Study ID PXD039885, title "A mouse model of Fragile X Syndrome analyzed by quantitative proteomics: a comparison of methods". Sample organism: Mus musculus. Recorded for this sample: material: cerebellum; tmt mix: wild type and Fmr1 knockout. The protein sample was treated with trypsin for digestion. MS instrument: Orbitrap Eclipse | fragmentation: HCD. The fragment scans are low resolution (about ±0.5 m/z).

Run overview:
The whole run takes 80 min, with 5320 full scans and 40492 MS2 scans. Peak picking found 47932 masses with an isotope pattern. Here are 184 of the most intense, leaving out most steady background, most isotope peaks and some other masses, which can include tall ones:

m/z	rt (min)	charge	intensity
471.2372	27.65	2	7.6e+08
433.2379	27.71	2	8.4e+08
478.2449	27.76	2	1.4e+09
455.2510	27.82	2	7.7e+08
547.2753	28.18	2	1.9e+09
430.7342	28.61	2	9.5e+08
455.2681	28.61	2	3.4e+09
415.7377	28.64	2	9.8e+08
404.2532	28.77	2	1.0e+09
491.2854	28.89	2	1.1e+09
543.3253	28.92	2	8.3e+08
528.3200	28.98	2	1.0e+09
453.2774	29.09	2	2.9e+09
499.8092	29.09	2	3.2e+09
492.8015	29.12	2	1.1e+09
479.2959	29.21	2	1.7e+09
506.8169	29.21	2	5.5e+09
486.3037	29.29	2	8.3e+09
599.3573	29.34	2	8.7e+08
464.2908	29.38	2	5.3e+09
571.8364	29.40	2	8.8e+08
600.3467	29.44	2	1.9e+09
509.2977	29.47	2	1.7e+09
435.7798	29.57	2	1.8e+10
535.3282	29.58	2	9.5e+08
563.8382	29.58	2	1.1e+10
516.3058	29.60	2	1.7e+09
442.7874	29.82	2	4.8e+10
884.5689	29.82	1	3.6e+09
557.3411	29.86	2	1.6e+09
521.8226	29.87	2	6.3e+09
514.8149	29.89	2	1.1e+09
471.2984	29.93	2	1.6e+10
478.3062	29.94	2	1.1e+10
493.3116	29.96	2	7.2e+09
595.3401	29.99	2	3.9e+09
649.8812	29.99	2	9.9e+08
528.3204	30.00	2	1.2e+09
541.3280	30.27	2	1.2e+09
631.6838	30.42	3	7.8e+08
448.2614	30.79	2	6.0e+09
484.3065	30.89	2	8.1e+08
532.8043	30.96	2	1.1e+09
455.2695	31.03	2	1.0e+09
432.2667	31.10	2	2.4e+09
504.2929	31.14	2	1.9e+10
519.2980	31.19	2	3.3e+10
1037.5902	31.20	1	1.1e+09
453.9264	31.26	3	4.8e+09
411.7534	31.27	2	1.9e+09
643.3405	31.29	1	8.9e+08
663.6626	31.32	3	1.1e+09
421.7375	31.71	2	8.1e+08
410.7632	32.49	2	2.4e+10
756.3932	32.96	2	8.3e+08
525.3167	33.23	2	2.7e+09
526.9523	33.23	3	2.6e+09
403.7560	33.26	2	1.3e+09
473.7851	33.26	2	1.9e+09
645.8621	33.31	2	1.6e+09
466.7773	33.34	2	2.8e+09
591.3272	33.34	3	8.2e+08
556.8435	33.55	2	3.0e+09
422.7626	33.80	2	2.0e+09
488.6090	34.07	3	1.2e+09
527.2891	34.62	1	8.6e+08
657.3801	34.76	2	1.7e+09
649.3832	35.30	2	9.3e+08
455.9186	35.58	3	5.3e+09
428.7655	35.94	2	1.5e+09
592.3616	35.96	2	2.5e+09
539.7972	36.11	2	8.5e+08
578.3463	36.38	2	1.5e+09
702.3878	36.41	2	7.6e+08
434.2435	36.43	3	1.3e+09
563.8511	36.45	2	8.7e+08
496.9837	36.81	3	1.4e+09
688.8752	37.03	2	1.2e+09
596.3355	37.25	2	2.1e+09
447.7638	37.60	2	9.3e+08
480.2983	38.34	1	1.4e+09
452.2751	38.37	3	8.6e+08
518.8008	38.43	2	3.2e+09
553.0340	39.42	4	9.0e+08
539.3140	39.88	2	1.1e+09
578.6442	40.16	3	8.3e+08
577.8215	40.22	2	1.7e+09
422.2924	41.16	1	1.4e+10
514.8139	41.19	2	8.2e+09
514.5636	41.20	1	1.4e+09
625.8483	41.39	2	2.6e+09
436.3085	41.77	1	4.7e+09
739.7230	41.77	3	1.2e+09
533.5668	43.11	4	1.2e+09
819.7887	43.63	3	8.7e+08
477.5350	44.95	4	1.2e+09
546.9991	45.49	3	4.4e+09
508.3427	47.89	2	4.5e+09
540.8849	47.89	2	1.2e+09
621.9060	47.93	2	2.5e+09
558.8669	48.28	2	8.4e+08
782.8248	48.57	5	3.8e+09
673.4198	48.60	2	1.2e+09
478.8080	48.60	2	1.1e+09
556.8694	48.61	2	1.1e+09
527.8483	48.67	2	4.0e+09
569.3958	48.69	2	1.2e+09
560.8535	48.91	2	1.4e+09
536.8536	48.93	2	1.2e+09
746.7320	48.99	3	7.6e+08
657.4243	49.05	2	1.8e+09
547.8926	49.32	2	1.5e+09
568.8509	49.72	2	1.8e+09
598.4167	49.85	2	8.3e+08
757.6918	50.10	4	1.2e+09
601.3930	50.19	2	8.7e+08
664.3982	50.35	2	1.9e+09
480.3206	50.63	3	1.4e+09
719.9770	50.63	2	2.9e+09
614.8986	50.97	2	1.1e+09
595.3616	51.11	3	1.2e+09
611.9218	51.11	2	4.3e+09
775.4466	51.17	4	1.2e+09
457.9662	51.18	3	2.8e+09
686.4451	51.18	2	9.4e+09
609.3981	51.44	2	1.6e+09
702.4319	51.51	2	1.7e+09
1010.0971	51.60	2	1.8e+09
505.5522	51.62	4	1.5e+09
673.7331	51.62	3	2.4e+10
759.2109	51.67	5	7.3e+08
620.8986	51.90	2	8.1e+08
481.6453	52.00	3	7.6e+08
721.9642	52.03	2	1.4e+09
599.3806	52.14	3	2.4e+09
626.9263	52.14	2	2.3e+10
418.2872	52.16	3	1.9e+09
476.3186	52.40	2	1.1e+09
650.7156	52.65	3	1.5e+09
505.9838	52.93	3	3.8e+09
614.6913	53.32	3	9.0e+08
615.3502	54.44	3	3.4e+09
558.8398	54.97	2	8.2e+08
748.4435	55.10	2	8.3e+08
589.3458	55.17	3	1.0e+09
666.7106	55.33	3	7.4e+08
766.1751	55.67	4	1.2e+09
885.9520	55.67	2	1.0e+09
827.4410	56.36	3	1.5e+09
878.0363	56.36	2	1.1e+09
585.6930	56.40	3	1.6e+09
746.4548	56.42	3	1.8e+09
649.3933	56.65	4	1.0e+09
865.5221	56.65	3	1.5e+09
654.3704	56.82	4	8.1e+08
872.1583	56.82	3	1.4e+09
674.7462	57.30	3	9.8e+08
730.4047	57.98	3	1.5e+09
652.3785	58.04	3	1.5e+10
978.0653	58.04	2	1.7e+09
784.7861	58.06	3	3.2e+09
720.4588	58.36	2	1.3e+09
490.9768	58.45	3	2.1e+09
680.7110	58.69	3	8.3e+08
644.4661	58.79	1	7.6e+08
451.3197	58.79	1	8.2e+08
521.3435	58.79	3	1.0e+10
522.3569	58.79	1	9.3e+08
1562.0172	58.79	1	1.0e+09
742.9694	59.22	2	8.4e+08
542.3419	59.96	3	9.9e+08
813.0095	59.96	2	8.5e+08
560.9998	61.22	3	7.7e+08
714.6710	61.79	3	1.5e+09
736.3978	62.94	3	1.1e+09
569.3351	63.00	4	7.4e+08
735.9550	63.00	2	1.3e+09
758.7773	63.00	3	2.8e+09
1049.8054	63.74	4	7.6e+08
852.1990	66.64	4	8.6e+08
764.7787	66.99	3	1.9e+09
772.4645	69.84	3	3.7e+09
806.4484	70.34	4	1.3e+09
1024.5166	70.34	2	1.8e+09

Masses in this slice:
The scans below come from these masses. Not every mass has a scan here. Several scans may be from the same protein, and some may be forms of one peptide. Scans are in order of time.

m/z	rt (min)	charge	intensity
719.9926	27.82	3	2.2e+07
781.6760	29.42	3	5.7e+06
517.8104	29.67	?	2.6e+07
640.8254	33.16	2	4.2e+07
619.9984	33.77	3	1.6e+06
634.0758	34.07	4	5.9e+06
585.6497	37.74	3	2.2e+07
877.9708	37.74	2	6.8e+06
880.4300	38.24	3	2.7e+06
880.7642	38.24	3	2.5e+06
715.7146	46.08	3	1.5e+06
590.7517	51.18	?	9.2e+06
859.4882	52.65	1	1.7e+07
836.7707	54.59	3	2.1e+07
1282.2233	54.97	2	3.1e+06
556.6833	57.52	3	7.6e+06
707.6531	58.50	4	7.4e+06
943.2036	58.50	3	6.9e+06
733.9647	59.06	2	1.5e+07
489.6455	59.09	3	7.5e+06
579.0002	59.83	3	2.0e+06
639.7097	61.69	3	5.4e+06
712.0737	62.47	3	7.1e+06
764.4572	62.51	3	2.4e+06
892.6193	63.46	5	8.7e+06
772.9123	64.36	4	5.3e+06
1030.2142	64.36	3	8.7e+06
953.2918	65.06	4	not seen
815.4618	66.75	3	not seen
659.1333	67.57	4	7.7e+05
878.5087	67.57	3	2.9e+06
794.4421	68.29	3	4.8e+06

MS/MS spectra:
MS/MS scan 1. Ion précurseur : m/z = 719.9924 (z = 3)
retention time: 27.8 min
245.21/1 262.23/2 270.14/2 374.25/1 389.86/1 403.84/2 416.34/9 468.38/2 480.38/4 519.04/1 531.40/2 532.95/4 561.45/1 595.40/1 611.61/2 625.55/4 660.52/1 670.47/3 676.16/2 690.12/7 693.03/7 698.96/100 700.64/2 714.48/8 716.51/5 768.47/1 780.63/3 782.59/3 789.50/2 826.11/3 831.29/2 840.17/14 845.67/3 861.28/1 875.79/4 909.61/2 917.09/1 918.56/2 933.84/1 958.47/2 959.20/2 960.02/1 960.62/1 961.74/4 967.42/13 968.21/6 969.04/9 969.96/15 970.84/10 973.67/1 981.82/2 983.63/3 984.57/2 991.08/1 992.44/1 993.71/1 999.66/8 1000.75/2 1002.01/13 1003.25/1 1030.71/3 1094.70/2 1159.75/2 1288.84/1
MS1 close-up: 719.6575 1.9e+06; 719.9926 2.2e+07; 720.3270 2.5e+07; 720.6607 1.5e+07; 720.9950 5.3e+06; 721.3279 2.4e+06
Fragment annotation: 480.38 (y4), 468.38 (b5^2), 532.95 (b6^2 +E), 625.55 (b8^2 +GQ), 690.12 (b9^2 +E), 782.59 (b11^2 +GQ), 840.17 (b12^2 +D), 531.40 (b2-NH3), 983.63 (b15-H2O^2)
Call: [+304.2071]-SREEEEGQEGQDAM[+15.9949]SR (very strong)
From: Protein unc-13 homolog A (Unc13a, Q4KUS2)

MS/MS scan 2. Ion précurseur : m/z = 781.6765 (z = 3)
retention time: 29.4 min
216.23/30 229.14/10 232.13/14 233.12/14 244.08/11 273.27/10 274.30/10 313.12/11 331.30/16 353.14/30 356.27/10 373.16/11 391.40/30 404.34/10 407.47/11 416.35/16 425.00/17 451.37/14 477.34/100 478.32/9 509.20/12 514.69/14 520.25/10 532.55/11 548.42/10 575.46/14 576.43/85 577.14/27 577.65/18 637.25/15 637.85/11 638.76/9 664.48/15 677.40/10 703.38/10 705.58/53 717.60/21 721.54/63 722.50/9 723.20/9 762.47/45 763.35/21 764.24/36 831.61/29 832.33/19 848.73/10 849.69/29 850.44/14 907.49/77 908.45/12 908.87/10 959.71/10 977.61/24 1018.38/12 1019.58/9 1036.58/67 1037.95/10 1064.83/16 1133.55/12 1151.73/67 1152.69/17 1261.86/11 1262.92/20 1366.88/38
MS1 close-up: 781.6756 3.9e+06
Fragment annotation: 391.40 (y3 +SER), 520.25 (y4 +E), 664.48 (y6 +SG), 721.54 (y7 +G), 907.49 (y9 +GE), 1036.58 (y10 +E), 1151.73 (y11 +D), 1366.88 (y13 +SQ), 477.34 (b2 +[+304.2071]-GD), 705.58 (b4 +VE), 762.47 (b5 +G), 849.69 (b6 +S), 977.61 (b7 +Q), 1064.83 (b8 +S), 959.71 (b7-H2O), 548.42 (a3), 576.43 (b3 or y11^2), 831.61 (b6-H2O or b14-H2O^2), 478.32 (b2 isotope), 722.50 (y7 isotope), 763.35 (b5 isotope), 908.45 (y9 isotope), 1152.69 (y11 isotope)
Call: [+304.2071]-GDVEGSQSQDEGEGSGESER (very strong)
From: Structural maintenance of chromosomes protein 3 (Smc3, Q9CW03)

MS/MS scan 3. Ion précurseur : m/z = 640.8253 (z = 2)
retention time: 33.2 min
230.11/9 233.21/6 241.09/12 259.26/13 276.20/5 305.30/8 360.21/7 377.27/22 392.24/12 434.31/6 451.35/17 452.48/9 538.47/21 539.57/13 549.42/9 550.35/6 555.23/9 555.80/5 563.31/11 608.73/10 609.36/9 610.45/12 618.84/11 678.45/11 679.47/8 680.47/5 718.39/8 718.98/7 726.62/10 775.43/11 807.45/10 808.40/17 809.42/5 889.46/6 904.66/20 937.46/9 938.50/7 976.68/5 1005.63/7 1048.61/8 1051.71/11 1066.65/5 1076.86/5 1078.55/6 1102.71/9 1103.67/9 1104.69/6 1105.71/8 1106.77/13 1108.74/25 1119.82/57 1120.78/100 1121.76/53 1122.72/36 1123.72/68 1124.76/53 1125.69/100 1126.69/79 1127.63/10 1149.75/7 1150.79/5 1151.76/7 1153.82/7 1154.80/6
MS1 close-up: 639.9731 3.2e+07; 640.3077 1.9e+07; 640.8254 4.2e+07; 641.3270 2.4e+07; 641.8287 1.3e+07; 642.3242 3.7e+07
Fragment annotation: 276.20 (y2 +TR), 377.27 (y3 +T), 563.31 (y5 +GE), 889.46 (y7 +YY), 392.24 (b1 +[+304.2071]-S), 555.23 (b2 +Y), 718.39 (b3 +Y), 775.43 (b4 +G), 1005.63 (b6 +ET), 259.26 (y2-NH3), 360.21 (y3-NH3), 1078.55 (a7)
Call: [+304.2071]-SYYGETTR (strong)
From: Apical junction component 1 homolog (Ajm1, A2AJA9)

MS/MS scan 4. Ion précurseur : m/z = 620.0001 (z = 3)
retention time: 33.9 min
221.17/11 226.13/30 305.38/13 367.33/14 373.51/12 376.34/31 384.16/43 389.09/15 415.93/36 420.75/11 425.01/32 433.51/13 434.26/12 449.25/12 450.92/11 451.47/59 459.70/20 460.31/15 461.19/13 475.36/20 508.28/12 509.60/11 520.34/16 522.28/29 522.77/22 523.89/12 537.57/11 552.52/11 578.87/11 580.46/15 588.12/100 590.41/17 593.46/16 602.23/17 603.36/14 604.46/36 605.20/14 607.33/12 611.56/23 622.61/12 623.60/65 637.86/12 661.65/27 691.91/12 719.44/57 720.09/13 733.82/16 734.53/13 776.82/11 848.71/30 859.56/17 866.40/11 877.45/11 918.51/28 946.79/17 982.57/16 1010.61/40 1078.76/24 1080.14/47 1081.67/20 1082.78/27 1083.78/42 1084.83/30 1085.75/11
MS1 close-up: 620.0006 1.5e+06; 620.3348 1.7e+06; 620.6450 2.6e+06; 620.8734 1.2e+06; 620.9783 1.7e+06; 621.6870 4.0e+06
Fragment annotation: 451.47 (y1 +K[+304.2071]), 522.28 (y2 +A), 623.60 (y3 +T), 848.71 (y5 +PQ), 425.01 (y5^2), 376.34 (b1 +[+304.2071]-A), 475.36 (b2 +V), 604.46 (b3 +E), 719.44 (b4 +D), 866.40 (b5 +M[+15.9949]), 1010.61 (b7 +GS), 734.53 (y4-NH3)
Call: [+304.2071]-AVEDM[+15.9949]GSPQTAK[+304.2071] (very strong)
From: Clustered mitochondria protein homolog (Cluh, Q5SW19)

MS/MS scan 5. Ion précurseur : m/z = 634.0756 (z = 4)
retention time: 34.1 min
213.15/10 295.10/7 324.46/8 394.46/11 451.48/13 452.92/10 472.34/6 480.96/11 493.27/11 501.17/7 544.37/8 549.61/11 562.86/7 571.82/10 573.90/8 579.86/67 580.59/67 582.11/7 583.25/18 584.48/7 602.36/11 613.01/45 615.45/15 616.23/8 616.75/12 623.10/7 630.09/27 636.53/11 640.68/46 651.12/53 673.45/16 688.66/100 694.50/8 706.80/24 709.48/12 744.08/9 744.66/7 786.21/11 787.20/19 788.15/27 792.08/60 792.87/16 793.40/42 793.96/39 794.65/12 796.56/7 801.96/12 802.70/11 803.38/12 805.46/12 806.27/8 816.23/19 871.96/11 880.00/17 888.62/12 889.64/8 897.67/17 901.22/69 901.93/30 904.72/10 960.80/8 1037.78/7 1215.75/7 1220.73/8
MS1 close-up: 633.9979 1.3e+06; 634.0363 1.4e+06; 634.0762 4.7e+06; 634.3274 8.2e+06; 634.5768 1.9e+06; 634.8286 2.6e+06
Fragment annotation: 615.45 (y5), 888.62 (y8 +GTD), 579.86 (y10^2 +NR), 694.50 (y12^2 +ND), 816.23 (y14^2 +GW), 544.37 (y14^3), 880.00 (y15^2 +Q), 324.46 (b3^2 +[+304.2071]-RGE), 480.96 (b6^2 +QQG), 573.90 (b7^2 +W), 688.66 (b9^2 +ND), 549.61 (b11^3 +NR), 602.36 (b13^3 +GT), 640.68 (b14^3 +D), 501.17 (b2-NH3), 787.20 (b18^3 or y13^2), 889.64 (y8 isotope)
Call: [+304.2071]-RGEQQGWNDNRGTDVVLER (very strong)
From: Intracellular hyaluronan-binding protein 4 (Habp4, Q9JKS5)

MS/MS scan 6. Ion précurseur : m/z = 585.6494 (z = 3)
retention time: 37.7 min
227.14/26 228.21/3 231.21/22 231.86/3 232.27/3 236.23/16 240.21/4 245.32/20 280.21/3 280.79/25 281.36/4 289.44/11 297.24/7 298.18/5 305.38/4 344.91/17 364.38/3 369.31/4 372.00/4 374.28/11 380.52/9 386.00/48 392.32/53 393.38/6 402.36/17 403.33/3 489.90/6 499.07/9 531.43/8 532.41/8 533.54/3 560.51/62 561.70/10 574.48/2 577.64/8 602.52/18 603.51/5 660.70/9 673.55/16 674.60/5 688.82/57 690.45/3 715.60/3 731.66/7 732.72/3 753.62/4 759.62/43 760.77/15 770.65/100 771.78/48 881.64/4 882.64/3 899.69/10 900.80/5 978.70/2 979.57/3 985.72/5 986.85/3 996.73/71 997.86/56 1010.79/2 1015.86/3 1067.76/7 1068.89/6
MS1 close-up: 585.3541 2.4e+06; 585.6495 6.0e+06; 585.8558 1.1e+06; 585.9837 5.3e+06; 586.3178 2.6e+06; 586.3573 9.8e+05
Fragment annotation: 402.36 (y4), 531.43 (y5 +E), 602.52 (y6 +A), 673.55 (y7 +A), 770.65 (y8 +P), 386.00 (y8^2), 899.69 (y9 +E), 996.73 (y10 +P), 499.07 (y10^2), 1067.76 (y11 +A), 392.32 (b1 +[+304.2071]-S), 245.32 (b2^2 +P), 560.51 (b3 +A), 280.79 (b3^2), 344.91 (b4^2 +Q), 759.62 (b5 +A), 380.52 (b5^2), 985.72 (b7 +PE), 577.64 (b9^2 +PA), 364.38 (a1), 532.41 (a3), 393.38 (b1 isotope), 403.33 (y4 isotope), 561.70 (b3 isotope), 603.51 (y6 isotope), 674.60 (y7 isotope), 760.77 (b5 isotope), 771.78 (y8 isotope), 900.80 (y9 isotope), 986.85 (b7 isotope), 997.86 (y10 isotope)
Call: [+304.2071]-SPAQAPEPAAEGLGR (very strong)
From: Apical junction component 1 homolog (Ajm1, A2AJA9)

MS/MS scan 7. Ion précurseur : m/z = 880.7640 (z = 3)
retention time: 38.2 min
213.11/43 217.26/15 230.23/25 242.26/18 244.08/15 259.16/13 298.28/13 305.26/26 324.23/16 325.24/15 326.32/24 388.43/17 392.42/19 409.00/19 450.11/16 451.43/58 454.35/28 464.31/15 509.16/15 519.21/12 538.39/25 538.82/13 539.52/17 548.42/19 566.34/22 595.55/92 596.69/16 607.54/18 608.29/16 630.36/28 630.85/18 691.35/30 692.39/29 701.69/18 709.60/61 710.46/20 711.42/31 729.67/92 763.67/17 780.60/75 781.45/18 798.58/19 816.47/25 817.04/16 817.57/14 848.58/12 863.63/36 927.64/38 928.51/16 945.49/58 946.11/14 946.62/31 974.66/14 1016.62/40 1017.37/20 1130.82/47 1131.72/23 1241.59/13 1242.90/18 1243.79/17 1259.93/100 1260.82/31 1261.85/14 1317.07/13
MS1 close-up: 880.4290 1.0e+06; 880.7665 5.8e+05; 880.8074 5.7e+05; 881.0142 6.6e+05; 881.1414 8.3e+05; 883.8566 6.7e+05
Fragment annotation: 451.43 (y1 +K[+304.2071]), 595.55 (y3 +GS), 298.28 (y3^2), 709.60 (y4 +N), 780.60 (y5 +A), 927.64 (y6 +M[+15.9949]), 392.42 (b1 +[+304.2071]-S), 566.34 (b3 +SS), 729.67 (b4 +Y), 816.47 (b5 +S), 945.49 (b6 +E), 1016.62 (b7 +A), 1130.82 (b8 +N), 1259.93 (b9 +E), 630.36 (b9^2), 548.42 (b3-H2O), 711.42 (b4-H2O), 798.58 (b5-H2O), 538.39 (y2 or a3), 596.69 (y3 isotope), 710.46 (y4 isotope), 781.45 (y5 isotope), 928.51 (y6 isotope), 1131.72 (b8 isotope), 1260.82 (b9 isotope)
Call: [+304.2071]-SSSYSEANEPDLQM[+15.9949]ANGSK[+304.2071] selected as M+1 (very strong)
From: Disabled homolog 2-interacting protein (Dab2ip, Q3UHC7)

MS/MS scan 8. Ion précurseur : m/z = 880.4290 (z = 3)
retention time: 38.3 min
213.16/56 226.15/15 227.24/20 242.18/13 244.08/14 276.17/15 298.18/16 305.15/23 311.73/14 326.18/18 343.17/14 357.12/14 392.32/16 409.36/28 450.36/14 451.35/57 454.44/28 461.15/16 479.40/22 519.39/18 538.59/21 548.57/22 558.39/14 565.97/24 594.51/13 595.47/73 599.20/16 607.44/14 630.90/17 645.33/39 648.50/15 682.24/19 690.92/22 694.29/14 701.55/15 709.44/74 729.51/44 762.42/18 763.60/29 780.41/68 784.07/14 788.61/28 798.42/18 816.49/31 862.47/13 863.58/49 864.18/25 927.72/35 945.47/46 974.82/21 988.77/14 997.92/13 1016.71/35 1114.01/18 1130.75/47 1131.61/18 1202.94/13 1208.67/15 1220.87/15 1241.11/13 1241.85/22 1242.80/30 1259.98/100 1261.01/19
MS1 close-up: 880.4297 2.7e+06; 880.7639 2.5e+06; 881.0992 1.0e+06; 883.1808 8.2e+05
Fragment annotation: 595.47 (y3 +GSK[+304.2071]), 709.44 (y4 +N), 780.41 (y5 +A), 927.72 (y6 +M[+15.9949]), 690.92 (y10^2), 392.32 (b1 +[+304.2071]-S), 479.40 (b2 +S), 729.51 (b4 +SY), 816.49 (b5 +S), 945.47 (b6 +E), 1016.71 (b7 +A), 1130.75 (b8 +N), 763.60 (y5-NH3), 798.42 (b5-H2O), 784.07 (b12-H2O^2), 451.35 (y1 or a2), 538.59 (y2 or a3), 1131.61 (b8 isotope)
Call: [+304.2071]-SSSYSEANEPDLQM[+15.9949]ANGSK[+304.2071] (very strong)
From: Disabled homolog 2-interacting protein (Dab2ip, Q3UHC7)

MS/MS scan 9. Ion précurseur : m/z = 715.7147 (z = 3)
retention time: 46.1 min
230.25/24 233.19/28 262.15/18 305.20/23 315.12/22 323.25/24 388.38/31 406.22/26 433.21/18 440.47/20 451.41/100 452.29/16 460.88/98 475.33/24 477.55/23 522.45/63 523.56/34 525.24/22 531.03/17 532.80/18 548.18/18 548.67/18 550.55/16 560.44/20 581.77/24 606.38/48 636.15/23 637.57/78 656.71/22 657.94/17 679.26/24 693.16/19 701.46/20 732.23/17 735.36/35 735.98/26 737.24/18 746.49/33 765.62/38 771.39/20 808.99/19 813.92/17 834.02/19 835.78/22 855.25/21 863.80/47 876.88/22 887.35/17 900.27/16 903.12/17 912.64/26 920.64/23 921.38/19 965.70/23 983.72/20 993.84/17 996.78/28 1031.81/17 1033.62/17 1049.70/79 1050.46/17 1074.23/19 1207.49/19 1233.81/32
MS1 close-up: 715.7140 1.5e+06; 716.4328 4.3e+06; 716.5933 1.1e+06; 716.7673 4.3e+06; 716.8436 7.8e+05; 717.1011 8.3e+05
Fragment annotation: 451.41 (y1 +K[+304.2071]), 522.45 (y2 +A), 637.57 (y3 +D), 765.62 (y4 +Q), 912.64 (y5 +F), 983.72 (y6 +A), 406.22 (b1 +[+304.2071]-T), 477.55 (b2 +A), 606.38 (b3 +E), 735.36 (b4 +E), 863.80 (b5 +Q), 920.64 (b6 +G), 460.88 (b6^2), 1049.70 (b7 +E), 1233.81 (b9 +LA), 965.70 (y6-H2O), 452.29 (y1 isotope)
Call: [+304.2071]-TAEEQGELAFQDAK[+304.2071] (very strong)

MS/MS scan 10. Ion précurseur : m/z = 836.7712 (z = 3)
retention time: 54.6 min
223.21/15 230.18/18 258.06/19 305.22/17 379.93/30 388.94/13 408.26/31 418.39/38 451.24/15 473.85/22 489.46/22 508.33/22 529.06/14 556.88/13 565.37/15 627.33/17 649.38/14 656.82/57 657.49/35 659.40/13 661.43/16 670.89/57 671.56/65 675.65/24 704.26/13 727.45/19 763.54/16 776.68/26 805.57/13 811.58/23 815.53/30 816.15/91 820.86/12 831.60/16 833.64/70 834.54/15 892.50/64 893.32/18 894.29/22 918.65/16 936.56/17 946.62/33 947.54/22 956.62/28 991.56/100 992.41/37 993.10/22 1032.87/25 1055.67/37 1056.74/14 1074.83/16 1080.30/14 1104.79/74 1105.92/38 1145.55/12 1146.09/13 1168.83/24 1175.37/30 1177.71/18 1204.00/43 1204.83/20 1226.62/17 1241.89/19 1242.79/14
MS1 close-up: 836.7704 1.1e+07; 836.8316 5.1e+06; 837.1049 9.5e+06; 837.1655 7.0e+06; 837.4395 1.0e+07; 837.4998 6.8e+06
Fragment annotation: 956.62 (y8), 1055.67 (y9 +V), 1168.83 (y10 +L), 418.39 (b1 +[+304.2071]-L), 489.46 (b2 +A), 675.65 (b3 +W), 776.68 (b4 +T), 833.64 (b5 +G), 946.62 (b6 +I), 1074.83 (b7 +Q), 1204.00 (b8 +E), 670.89 (b9^2 +H), 727.45 (b10^2 +L), 820.86 (b12^2 +VS), 305.22 (y2-NH3), 657.49 (b3-H2O), 811.58 (b12-H2O^2), 834.54 (b5 isotope), 947.54 (b6 isotope), 1204.83 (b8 isotope)
Call: [+304.2071]-LAWTGIQEHLVSTGFNQM[+15.9949]R (very strong)
From: Coronin-7 (Coro7, Q9D2V7)

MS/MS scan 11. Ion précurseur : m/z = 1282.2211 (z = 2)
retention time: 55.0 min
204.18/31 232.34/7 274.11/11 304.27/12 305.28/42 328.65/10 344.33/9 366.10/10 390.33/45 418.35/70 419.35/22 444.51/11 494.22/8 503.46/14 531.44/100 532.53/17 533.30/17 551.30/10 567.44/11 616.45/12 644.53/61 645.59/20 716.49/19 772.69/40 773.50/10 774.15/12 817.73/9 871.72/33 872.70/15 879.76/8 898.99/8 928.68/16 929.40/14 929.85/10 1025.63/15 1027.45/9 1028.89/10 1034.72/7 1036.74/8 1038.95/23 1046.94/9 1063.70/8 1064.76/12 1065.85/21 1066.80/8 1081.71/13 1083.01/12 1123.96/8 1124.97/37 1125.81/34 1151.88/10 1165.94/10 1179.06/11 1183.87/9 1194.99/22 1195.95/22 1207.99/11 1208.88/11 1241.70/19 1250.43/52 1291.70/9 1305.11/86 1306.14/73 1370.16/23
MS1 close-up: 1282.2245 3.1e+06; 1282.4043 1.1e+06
Fragment annotation: 232.34 (y2 +GR), 444.51 (y4 +VL), 716.49 (y7 +GTN), 1124.97 (y11), 418.35 (b1 +[+304.2071]-L), 531.44 (b2 +L), 644.53 (b3 +I), 772.69 (b4 +Q), 871.72 (b5 +V), 928.68 (b6 +G), 1065.85 (b7 +H), 390.33 (a1), 503.46 (a2), 616.45 (a3), 1194.99 (b20^2 or b8), 419.35 (b1 isotope), 532.53 (b2 isotope), 645.59 (b3 isotope), 773.50 (b4 isotope), 872.70 (b5 isotope), 1066.80 (b7 isotope)
Call: [+304.2071]-LLIQVGHEPM[+15.9949]PPTLGTNVLGR selected as M+1 (very strong)
From: Mitochondrial carrier homolog 1 (Mtch1, Q791T5)

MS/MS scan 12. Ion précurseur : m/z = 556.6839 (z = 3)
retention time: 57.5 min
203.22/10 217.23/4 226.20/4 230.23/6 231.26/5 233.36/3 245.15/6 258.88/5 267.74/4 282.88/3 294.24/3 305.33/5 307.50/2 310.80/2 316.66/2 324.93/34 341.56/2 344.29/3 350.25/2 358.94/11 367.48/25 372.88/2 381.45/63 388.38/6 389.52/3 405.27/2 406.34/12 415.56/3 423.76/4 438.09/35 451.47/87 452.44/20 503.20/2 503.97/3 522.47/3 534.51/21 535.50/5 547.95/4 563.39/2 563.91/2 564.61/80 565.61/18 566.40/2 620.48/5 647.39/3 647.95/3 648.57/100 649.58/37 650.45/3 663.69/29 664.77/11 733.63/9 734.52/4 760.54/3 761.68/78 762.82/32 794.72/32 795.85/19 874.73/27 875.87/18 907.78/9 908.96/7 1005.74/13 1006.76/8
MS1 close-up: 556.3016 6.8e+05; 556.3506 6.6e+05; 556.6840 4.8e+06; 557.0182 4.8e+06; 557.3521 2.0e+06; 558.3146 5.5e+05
Fragment annotation: 451.47 (y1 +K[+304.2071]), 564.61 (y2 +L), 282.88 (y2^2), 663.69 (y3 +V), 794.72 (y4 +M), 907.78 (y5 +I), 406.34 (b1 +[+304.2071]-T), 534.51 (b2 +Q), 648.57 (b3 +N), 324.93 (b3^2), 761.68 (b4 +I), 381.45 (b4^2), 874.73 (b5 +I), 438.09 (b5^2), 1005.74 (b6 +M), 620.48 (a3), 733.63 (a4), 452.44 (y1 isotope), 535.50 (b2 isotope), 565.61 (y2 isotope), 649.58 (b3 isotope), 664.77 (y3 isotope), 762.82 (b4 isotope), 795.85 (y4 isotope), 875.87 (b5 isotope), 1006.76 (b6 isotope)
Call: [+304.2071]-TQNIIMVLK[+304.2071] (very strong)
From: Protein unc-13 homolog A (Unc13a, Q4KUS2)

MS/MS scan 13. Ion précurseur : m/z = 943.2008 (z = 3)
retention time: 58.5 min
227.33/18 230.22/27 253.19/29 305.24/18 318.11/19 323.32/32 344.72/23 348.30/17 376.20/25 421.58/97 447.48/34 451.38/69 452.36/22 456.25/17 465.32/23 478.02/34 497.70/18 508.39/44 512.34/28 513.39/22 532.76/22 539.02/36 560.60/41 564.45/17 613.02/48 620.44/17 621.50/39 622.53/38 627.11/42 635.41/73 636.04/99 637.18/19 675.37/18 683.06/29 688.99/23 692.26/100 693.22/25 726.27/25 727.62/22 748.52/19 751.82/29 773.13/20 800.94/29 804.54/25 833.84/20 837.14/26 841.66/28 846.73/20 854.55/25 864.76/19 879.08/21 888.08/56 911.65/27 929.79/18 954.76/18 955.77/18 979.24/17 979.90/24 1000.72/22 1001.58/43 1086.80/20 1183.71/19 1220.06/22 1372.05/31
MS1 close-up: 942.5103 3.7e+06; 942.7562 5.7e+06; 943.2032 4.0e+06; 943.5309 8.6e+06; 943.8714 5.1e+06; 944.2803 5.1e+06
Fragment annotation: 451.38 (y1 +K[+304.2071]), 508.39 (y2 +G), 864.76 (y5 +IEN), 1220.06 (y9), 837.14 (y13^2), 727.62 (b4), 841.66 (b5 +N), 421.58 (b5^2), 954.76 (b6 +I), 478.02 (b6^2), 635.41 (b9^2 +SNN), 692.26 (b10^2 +L), 748.52 (b11^2 +L), 833.84 (b13^2 +IG), 683.06 (b10-H2O^2), 452.36 (y1 isotope)
Call: [+304.2071]-GHLDNISNNLLIGAINIENGK[+304.2071] (very strong)
From: Aconitate hydratase, mitochondrial (Aco2, Q99KI0)

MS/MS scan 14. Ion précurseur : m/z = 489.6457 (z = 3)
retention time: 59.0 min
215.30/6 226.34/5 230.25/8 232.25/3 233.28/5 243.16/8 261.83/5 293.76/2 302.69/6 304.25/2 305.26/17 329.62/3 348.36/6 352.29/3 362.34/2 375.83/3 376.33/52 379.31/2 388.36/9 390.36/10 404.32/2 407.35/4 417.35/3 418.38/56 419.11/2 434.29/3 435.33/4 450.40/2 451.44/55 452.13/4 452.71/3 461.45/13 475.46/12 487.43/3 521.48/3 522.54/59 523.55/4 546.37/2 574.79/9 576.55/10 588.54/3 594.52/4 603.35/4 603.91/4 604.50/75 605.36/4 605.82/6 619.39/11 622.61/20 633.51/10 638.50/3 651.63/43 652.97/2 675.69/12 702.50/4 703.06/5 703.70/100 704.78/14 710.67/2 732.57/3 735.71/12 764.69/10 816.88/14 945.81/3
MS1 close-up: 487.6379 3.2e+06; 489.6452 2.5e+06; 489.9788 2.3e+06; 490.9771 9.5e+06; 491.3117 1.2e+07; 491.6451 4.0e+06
Fragment annotation: 451.44 (y1 +K[+304.2071]), 522.54 (y2 +A), 651.63 (y3 +E), 764.69 (y4 +I), 418.38 (b1 +[+304.2071]-L), 604.50 (b2 +W), 703.70 (b3 +V), 816.88 (b4 +I), 945.81 (b5 +E), 633.51 (y3-H2O), 390.36 (a1), 576.55 (a2), 675.69 (a3), 523.55 (y2 isotope), 605.36 (b2 isotope), 704.78 (b3 isotope)
Call: [+304.2071]-LWVIEAK[+304.2071] (strong)
From: Disabled homolog 2-interacting protein (Dab2ip, Q3UHC7)

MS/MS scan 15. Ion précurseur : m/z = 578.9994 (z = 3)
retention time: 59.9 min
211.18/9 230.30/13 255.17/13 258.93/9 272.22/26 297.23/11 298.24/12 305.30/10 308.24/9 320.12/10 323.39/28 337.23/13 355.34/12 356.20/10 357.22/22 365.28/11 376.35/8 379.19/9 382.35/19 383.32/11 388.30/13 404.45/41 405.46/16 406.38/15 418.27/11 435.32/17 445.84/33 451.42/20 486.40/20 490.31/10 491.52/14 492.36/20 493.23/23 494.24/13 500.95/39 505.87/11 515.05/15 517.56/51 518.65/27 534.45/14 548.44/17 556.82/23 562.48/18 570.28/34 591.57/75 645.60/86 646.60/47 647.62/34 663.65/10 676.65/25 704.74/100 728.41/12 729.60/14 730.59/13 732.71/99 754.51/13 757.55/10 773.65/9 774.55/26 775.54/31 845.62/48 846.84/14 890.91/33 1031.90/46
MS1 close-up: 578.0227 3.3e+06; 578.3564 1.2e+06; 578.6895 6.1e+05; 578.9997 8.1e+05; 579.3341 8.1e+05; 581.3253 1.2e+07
Fragment annotation: 272.22 (y2 +PR), 435.32 (y3 +Y), 548.44 (y4 +L), 645.60 (y5 +P), 845.62 (y7 +LS), 1031.90 (y8 +W), 534.45 (b2 +[+304.2071]-TQ), 591.57 (b3 +G), 704.74 (b4 +I), 890.91 (b5 +W), 517.56 (b2-NH3), 732.71 (y6 or b10^2), 646.60 (y5 isotope)
Call: [+304.2071]-TQGIWLSPLYPR (very strong)
From: Tyrosyl-DNA phosphodiesterase 1 (Tdp1, Q8BJ37)

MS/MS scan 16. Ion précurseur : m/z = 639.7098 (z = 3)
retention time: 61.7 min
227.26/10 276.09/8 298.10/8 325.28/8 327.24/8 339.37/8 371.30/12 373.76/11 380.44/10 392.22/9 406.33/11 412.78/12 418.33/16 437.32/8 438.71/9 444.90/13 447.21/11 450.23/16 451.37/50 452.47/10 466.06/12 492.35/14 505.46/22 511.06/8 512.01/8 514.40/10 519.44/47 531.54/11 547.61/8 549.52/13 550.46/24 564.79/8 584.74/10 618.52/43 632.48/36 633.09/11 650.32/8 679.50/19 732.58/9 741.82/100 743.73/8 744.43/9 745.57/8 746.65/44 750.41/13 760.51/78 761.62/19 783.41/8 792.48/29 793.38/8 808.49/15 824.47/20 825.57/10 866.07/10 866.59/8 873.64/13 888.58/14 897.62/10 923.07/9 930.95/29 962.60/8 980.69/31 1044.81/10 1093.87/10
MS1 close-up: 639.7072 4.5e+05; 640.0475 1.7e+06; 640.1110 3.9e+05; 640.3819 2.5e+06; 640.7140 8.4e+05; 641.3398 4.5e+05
Fragment annotation: 418.33 (y3 +NER), 371.30 (y6^2 +PLL), 888.58 (y7 +M[+15.9949]), 444.90 (y7^2), 406.33 (b1 +[+304.2071]-T), 519.44 (b2 +L), 632.48 (b3 +L), 760.51 (b4 +Q), 873.64 (b5 +I), 741.82 (b11-H2O^2), 732.58 (a4), 761.62 (b4 isotope)
Call: [+304.2071]-TLLQIGVM[+15.9949]PLLNER (very strong)
From: Phospholipid transfer protein (Pltp, P55065)

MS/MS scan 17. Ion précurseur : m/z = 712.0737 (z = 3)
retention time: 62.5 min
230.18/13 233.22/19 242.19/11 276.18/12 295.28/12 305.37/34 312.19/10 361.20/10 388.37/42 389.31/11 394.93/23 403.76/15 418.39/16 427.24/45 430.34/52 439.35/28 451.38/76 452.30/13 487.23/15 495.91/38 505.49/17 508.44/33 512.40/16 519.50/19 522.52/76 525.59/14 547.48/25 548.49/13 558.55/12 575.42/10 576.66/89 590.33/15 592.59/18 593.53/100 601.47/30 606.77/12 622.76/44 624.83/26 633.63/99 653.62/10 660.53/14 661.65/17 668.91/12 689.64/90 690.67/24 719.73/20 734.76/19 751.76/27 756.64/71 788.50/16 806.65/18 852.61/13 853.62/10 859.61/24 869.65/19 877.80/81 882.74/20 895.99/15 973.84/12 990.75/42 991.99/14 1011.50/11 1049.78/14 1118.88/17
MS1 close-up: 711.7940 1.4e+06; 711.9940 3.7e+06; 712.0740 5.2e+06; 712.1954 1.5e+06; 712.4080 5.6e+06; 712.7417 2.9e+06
Fragment annotation: 451.38 (y1 +K[+304.2071]), 522.52 (y2 +A), 593.53 (y3 +A), 756.64 (y4 +Y), 869.65 (y5 +L), 519.50 (b2 +[+304.2071]-TL), 806.65 (b5 +AES), 990.75 (b7 +AL), 495.91 (b7^2), 1118.88 (b8 +Q), 633.63 (b9^2 +M[+15.9949]), 505.49 (y2-NH3), 859.61 (b6-H2O), 452.30 (y1 isotope)
Call: [+304.2071]-TLAESALQM[+15.9949]LYAAK[+304.2071] (very strong)
From: Talin-2 (Tln2, Q71LX4)

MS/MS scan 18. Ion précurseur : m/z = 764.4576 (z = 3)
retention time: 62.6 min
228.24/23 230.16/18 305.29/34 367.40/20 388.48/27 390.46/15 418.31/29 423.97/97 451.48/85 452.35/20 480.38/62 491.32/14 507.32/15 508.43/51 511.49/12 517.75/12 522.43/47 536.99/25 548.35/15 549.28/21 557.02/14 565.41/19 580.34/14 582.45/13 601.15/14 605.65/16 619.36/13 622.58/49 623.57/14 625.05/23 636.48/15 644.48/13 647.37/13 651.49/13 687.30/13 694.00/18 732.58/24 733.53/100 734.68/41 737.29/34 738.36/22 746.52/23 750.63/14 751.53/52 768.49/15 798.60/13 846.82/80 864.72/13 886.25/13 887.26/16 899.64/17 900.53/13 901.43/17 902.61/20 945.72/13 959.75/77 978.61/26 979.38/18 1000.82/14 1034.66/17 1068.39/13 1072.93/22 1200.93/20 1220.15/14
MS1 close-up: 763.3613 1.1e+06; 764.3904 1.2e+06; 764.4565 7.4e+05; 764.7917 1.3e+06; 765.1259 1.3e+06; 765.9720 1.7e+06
Compared with scan 13, the neutral mass is about 536.23 Da lighter. Shared peaks include that scan's y1, y2 and y5. Shifted by that mass, divided by the ion's charge: scan 13's b6 to 418.31 (b1 here), b10^2 to 423.97 (b5^2 here), b13^2 to 565.41 (b8^2 here).
Fragment annotation: 451.48 (y1 +K[+304.2071]), 508.43 (y2 +G), 622.58 (y3 +N), 751.53 (y4 +E), 864.72 (y5 +I), 978.61 (y6 +N), 418.31 (b1 +[+304.2071]-I), 619.36 (b3 +SN), 733.53 (b4 +N), 846.82 (b5 +L), 423.97 (b5^2), 959.75 (b6 +L), 1072.93 (b7 +I), 565.41 (b8^2 +G), 1200.93 (b9 +A), 601.15 (b9^2), 390.46 (a1), 452.35 (y1 isotope), 623.57 (y3 isotope), 734.68 (b4 isotope)
Call: [+304.2071]-ISNNLLIGAINIENGK[+304.2071] (very strong)
From: Aconitate hydratase, mitochondrial (Aco2, Q99KI0)

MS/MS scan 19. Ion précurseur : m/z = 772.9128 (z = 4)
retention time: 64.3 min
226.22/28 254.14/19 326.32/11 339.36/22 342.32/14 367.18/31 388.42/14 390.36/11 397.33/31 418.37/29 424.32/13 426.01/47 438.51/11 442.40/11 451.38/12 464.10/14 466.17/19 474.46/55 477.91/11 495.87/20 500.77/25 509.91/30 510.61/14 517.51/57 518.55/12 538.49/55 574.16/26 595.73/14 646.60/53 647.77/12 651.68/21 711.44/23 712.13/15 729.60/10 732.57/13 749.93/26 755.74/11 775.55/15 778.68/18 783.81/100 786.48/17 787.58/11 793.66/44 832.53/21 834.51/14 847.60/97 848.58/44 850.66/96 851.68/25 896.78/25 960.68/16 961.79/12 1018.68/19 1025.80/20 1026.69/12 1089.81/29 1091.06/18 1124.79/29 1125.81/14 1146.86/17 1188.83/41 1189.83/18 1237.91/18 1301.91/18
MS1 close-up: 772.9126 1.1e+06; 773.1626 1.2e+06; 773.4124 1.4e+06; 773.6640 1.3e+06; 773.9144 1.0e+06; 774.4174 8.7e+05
Fragment annotation: 847.60 (y7), 424.32 (y7^2), 960.68 (y8 +I), 1089.81 (y9 +E), 1188.83 (y10 +V), 1301.91 (y11 +I), 651.68 (y11^2), 834.51 (y15^2), 418.37 (b1 +[+304.2071]-L), 517.51 (b2 +V), 646.60 (b3 +E), 793.66 (b4 +M[+15.9949]), 850.66 (b5 +G), 426.01 (b5^2), 474.46 (b6^2 +P), 1018.68 (b7 +A), 509.91 (b7^2), 538.49 (b8^2 +G), 1146.86 (b9 +A), 775.55 (b4-H2O), 832.53 (b5-H2O), 518.55 (b2 isotope), 647.77 (b3 isotope), 848.58 (y7 isotope), 851.68 (b5 isotope), 961.79 (y8 isotope), 1189.83 (y10 isotope)
Call: [+304.2071]-LVEM[+15.9949]GPAGAQFLGPVIVEIPHFGSM[+15.9949]R (very strong)
From: 480-kDa ankyrinG (Ank3, W6PPR4)

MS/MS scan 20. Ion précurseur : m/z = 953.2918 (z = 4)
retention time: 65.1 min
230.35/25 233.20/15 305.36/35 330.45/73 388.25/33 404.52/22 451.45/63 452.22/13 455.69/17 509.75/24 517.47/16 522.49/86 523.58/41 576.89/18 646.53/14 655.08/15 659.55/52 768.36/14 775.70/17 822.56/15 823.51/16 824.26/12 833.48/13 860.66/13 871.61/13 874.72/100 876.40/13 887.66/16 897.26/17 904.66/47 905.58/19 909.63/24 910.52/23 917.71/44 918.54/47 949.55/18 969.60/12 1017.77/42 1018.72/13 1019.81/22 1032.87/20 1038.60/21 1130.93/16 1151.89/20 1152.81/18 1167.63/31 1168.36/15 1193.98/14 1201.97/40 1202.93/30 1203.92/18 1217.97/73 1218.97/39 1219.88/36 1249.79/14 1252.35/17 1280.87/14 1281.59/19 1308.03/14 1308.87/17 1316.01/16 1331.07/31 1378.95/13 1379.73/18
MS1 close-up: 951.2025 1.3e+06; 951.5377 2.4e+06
Fragment annotation: 451.45 (y1 +K[+304.2071]), 522.49 (y2 +A), 659.55 (y3 +H), 330.45 (y3^2), 822.56 (y4 +Y), 909.63 (y5 +S), 455.69 (y5^2), 1038.60 (y6 +E), 1151.89 (y7 +L), 1378.95 (y10 +AGV), 897.26 (y14^2), 1032.87 (y17^2 +SPS), 404.52 (b1 +[+304.2071]-V), 517.47 (b2 +L), 646.53 (b3 +E), 775.70 (b4 +E), 904.66 (b5 +E), 1017.77 (b6 +L), 1201.97 (b8 +LA), 917.71 (b11^2 +LK[+304.2071]S), 1167.63 (b16^2), 1252.35 (b18^2 +VA), 1280.87 (b19^2 +G), 905.58 (b5 isotope), 1018.72 (b6 isotope), 1152.81 (y7 isotope), 1202.93 (b8 isotope)
Call: [+304.2071]-VLEEELLALK[+304.2071]SPSAEDVAGVLESYHAK[+304.2071] (very strong)
From: 3-hydroxyisobutyryl-CoA hydrolase, mitochondrial (Hibch, Q8QZS1)

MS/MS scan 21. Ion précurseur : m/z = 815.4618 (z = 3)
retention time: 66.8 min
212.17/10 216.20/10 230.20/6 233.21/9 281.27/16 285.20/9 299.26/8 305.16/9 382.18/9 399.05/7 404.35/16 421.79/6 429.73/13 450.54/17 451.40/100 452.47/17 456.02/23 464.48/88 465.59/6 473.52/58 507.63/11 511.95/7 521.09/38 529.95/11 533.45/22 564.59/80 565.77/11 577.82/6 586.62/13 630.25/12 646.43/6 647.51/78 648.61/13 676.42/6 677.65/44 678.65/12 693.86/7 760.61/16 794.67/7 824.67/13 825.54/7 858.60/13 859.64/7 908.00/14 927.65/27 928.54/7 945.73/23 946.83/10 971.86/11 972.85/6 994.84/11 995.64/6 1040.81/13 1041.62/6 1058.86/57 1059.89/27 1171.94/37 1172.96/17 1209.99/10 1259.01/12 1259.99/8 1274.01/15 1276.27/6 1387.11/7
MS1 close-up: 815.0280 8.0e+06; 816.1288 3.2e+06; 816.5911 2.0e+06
Fragment annotation: 451.40 (y1 +K[+304.2071]), 564.59 (y2 +L), 677.65 (y3 +L), 824.67 (y4 +M[+15.9949]), 971.86 (y5 +F), 1058.86 (y6 +S), 1274.01 (y8 +SQ), 404.35 (b1 +[+304.2071]-V), 533.45 (b2 +E), 647.51 (b3 +N), 858.60 (b5 +PN), 945.73 (b6 +S), 473.52 (b6^2), 1171.94 (b8 +LI), 586.62 (b8^2), 1259.01 (b9 +S), 630.25 (b9^2), 927.65 (b6-H2O), 529.95 (y6^2 or b7^2), 1040.81 (y6-H2O or b7-H2O), 452.47 (y1 isotope), 565.77 (y2 isotope), 648.61 (b3 isotope), 678.65 (y3 isotope), 825.54 (y4 isotope), 859.64 (b5 isotope), 946.83 (b6 isotope), 972.85 (y5 isotope), 1059.89 (y6 isotope), 1172.96 (b8 isotope), 1259.99 (b9 isotope)
Call: [+304.2071]-VENPNSLISQSFM[+15.9949]LLK[+304.2071] (very strong)
From: 480-kDa ankyrinG (Ank3, W6PPR4)

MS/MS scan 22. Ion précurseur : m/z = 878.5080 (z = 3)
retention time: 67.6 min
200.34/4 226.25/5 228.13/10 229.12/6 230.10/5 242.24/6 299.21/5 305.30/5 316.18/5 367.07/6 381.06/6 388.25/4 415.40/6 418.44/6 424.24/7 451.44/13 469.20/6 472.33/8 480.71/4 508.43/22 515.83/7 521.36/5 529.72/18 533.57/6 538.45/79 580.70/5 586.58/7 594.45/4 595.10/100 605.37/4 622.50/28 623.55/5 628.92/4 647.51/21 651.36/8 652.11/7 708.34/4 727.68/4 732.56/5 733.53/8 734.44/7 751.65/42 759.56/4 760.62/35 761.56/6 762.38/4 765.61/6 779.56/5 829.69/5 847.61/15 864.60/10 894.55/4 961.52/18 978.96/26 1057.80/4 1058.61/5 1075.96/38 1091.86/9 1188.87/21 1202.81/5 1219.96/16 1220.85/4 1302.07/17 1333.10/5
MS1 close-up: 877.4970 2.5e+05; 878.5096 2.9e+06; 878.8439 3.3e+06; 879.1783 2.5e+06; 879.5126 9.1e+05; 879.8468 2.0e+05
Against scan 13, this peptide measures about 194.08 Da lighter. Recurring here: that scan's y1, y2, y5 and y9. Shifted by that mass, divided by the ion's charge: scan 13's b4 to 533.57 (b2 here), b5 to 647.51 (b3 here), b6 to 760.62 (b4 here), b9^2 to 538.45 (b7^2 here), b10^2 to 595.10 (b8^2 here).
Fragment annotation: 451.44 (y1 +K[+304.2071]), 508.43 (y2 +G), 622.50 (y3 +N), 751.65 (y4 +E), 864.60 (y5 +I), 978.96 (y6 +N), 1091.86 (y7 +I), 1219.96 (y9 +GA), 1333.10 (y10 +I), 418.44 (b1 +[+304.2071]-L), 533.57 (b2 +D), 647.51 (b3 +N), 760.62 (b4 +I), 847.61 (b5 +S), 961.52 (b6 +N), 1075.96 (b7 +N), 538.45 (b7^2), 1188.87 (b8 +L), 595.10 (b8^2), 1302.07 (b9 +L), 733.53 (y4-H2O), 829.69 (b5-H2O), 1057.80 (b7-H2O), 1058.61 (b7-NH3), 623.55 (y3 isotope), 761.56 (b4 isotope), 1220.85 (y9 isotope)
Call: [+304.2071]-LDNISNNLLIGAINIENGK[+304.2071] (very strong)
From: Aconitate hydratase, mitochondrial (Aco2, Q99KI0)

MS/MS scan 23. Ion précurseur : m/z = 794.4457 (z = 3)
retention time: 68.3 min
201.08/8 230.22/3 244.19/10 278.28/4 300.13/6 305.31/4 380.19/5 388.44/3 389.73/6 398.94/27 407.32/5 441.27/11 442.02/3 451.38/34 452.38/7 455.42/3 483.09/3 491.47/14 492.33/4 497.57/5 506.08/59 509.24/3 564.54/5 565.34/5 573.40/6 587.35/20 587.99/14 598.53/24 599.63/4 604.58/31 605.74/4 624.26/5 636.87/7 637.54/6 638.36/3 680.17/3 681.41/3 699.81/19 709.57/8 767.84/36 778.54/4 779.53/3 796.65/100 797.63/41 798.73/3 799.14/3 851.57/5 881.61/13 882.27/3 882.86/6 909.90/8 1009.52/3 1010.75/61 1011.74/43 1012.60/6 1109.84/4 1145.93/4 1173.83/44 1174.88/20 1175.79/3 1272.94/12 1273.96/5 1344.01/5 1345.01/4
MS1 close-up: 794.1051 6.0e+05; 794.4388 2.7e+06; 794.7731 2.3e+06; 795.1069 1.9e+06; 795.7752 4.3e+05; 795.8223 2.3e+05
Fragment annotation: 451.38 (y1 +K[+304.2071]), 598.53 (y2 +F), 300.13 (y2^2), 699.81 (y3 +T), 796.65 (y4 +P), 398.94 (y4^2), 909.90 (y5 +L), 1109.84 (y7 +AE), 491.47 (b1 +[+304.2071]-W), 604.58 (b2 +L), 767.84 (b3 +Y), 881.61 (b4 +N), 1010.75 (b5 +E), 506.08 (b5^2), 1173.83 (b6 +Y), 1272.94 (b7 +V), 1344.01 (b8 +A), 452.38 (y1 isotope), 492.33 (b1 isotope), 599.63 (y2 isotope), 605.74 (b2 isotope), 797.63 (y4 isotope), 1011.74 (b5 isotope), 1174.88 (b6 isotope), 1273.96 (b7 isotope), 1345.01 (b8 isotope)
Call: [+304.2071]-WLYNEYVAELPTFK[+304.2071] (strong)
From: Protein unc-13 homolog A (Unc13a, Q4KUS2)

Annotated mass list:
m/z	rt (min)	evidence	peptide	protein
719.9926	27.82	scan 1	[+304.2071]-SREEEEGQEGQDAM[+15.9949]SR	Unc13a
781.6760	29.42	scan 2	[+304.2071]-GDVEGSQSQDEGEGSGESER	Smc3
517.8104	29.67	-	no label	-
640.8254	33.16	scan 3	[+304.2071]-SYYGETTR	Ajm1
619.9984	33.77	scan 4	[+304.2071]-AVEDM[+15.9949]GSPQTAK[+304.2071]	Cluh
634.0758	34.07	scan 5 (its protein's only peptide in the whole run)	[+304.2071]-RGEQQGWNDNRGTDVVLER	Habp4 (rests on one peptide)
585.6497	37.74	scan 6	[+304.2071]-SPAQAPEPAAEGLGR	Ajm1
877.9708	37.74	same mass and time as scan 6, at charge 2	[+304.2071]-SPAQAPEPAAEGLGR	Ajm1
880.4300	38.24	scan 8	[+304.2071]-SSSYSEANEPDLQM[+15.9949]ANGSK[+304.2071]	Dab2ip
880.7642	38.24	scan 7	[+304.2071]-SSSYSEANEPDLQM[+15.9949]ANGSK[+304.2071] selected as M+1	Dab2ip
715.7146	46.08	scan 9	[+304.2071]-TAEEQGELAFQDAK[+304.2071]	-
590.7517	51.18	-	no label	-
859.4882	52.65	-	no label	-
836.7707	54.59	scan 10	[+304.2071]-LAWTGIQEHLVSTGFNQM[+15.9949]R	Coro7
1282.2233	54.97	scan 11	[+304.2071]-LLIQVGHEPM[+15.9949]PPTLGTNVLGR selected as M+1	Mtch1
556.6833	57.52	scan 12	[+304.2071]-TQNIIMVLK[+304.2071]	Unc13a
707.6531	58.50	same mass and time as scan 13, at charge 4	[+304.2071]-GHLDNISNNLLIGAINIENGK[+304.2071]	Aco2
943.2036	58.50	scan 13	[+304.2071]-GHLDNISNNLLIGAINIENGK[+304.2071]	Aco2
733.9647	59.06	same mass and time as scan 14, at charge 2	[+304.2071]-LWVIEAK[+304.2071]	Dab2ip
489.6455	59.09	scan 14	[+304.2071]-LWVIEAK[+304.2071]	Dab2ip
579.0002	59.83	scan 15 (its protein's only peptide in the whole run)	[+304.2071]-TQGIWLSPLYPR	Tdp1 (rests on one peptide)
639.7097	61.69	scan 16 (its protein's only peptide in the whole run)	[+304.2071]-TLLQIGVM[+15.9949]PLLNER	Pltp (rests on one peptide)
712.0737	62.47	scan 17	[+304.2071]-TLAESALQM[+15.9949]LYAAK[+304.2071]	Tln2
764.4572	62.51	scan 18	[+304.2071]-ISNNLLIGAINIENGK[+304.2071]	Aco2
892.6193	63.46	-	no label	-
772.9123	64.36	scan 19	[+304.2071]-LVEM[+15.9949]GPAGAQFLGPVIVEIPHFGSM[+15.9949]R	Ank3
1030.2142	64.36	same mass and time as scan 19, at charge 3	[+304.2071]-LVEM[+15.9949]GPAGAQFLGPVIVEIPHFGSM[+15.9949]R	Ank3
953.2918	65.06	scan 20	[+304.2071]-VLEEELLALK[+304.2071]SPSAEDVAGVLESYHAK[+304.2071]	Hibch
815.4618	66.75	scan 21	[+304.2071]-VENPNSLISQSFM[+15.9949]LLK[+304.2071]	Ank3
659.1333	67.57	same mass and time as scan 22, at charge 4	[+304.2071]-LDNISNNLLIGAINIENGK[+304.2071]	Aco2
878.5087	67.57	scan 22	[+304.2071]-LDNISNNLLIGAINIENGK[+304.2071]	Aco2
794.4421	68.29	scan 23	[+304.2071]-WLYNEYVAELPTFK[+304.2071]	Unc13a

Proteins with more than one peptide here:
- Scans 1, 12 and 23: 3 peptides of Protein unc-13 homolog A (Unc13a, Q4KUS2). These scans cover residues 440-455, 629-637 and 1131-1144 of its 1712 residues.
- Scans 3 and 6: 2 peptides of Apical junction component 1 homolog (Ajm1, A2AJA9). These scans cover residues 343-350 and 593-607 of its 974 residues.
- Scans 7, 8 and 14: 2 peptides of Disabled homolog 2-interacting protein (Dab2ip, Q3UHC7). These scans cover residues 217-223 and 726-744 of its 1189 residues.
- Scans 13, 18 and 22: 3 peptides of Aconitate hydratase, mitochondrial (Aco2, Q99KI0). These scans cover residues 608-628 of its 780 residues.
- Scans 19 and 21: 2 peptides of 480-kDa ankyrinG (Ank3, W6PPR4). These scans cover residues 1046-1071 and 4079-4094 of its 4332 residues.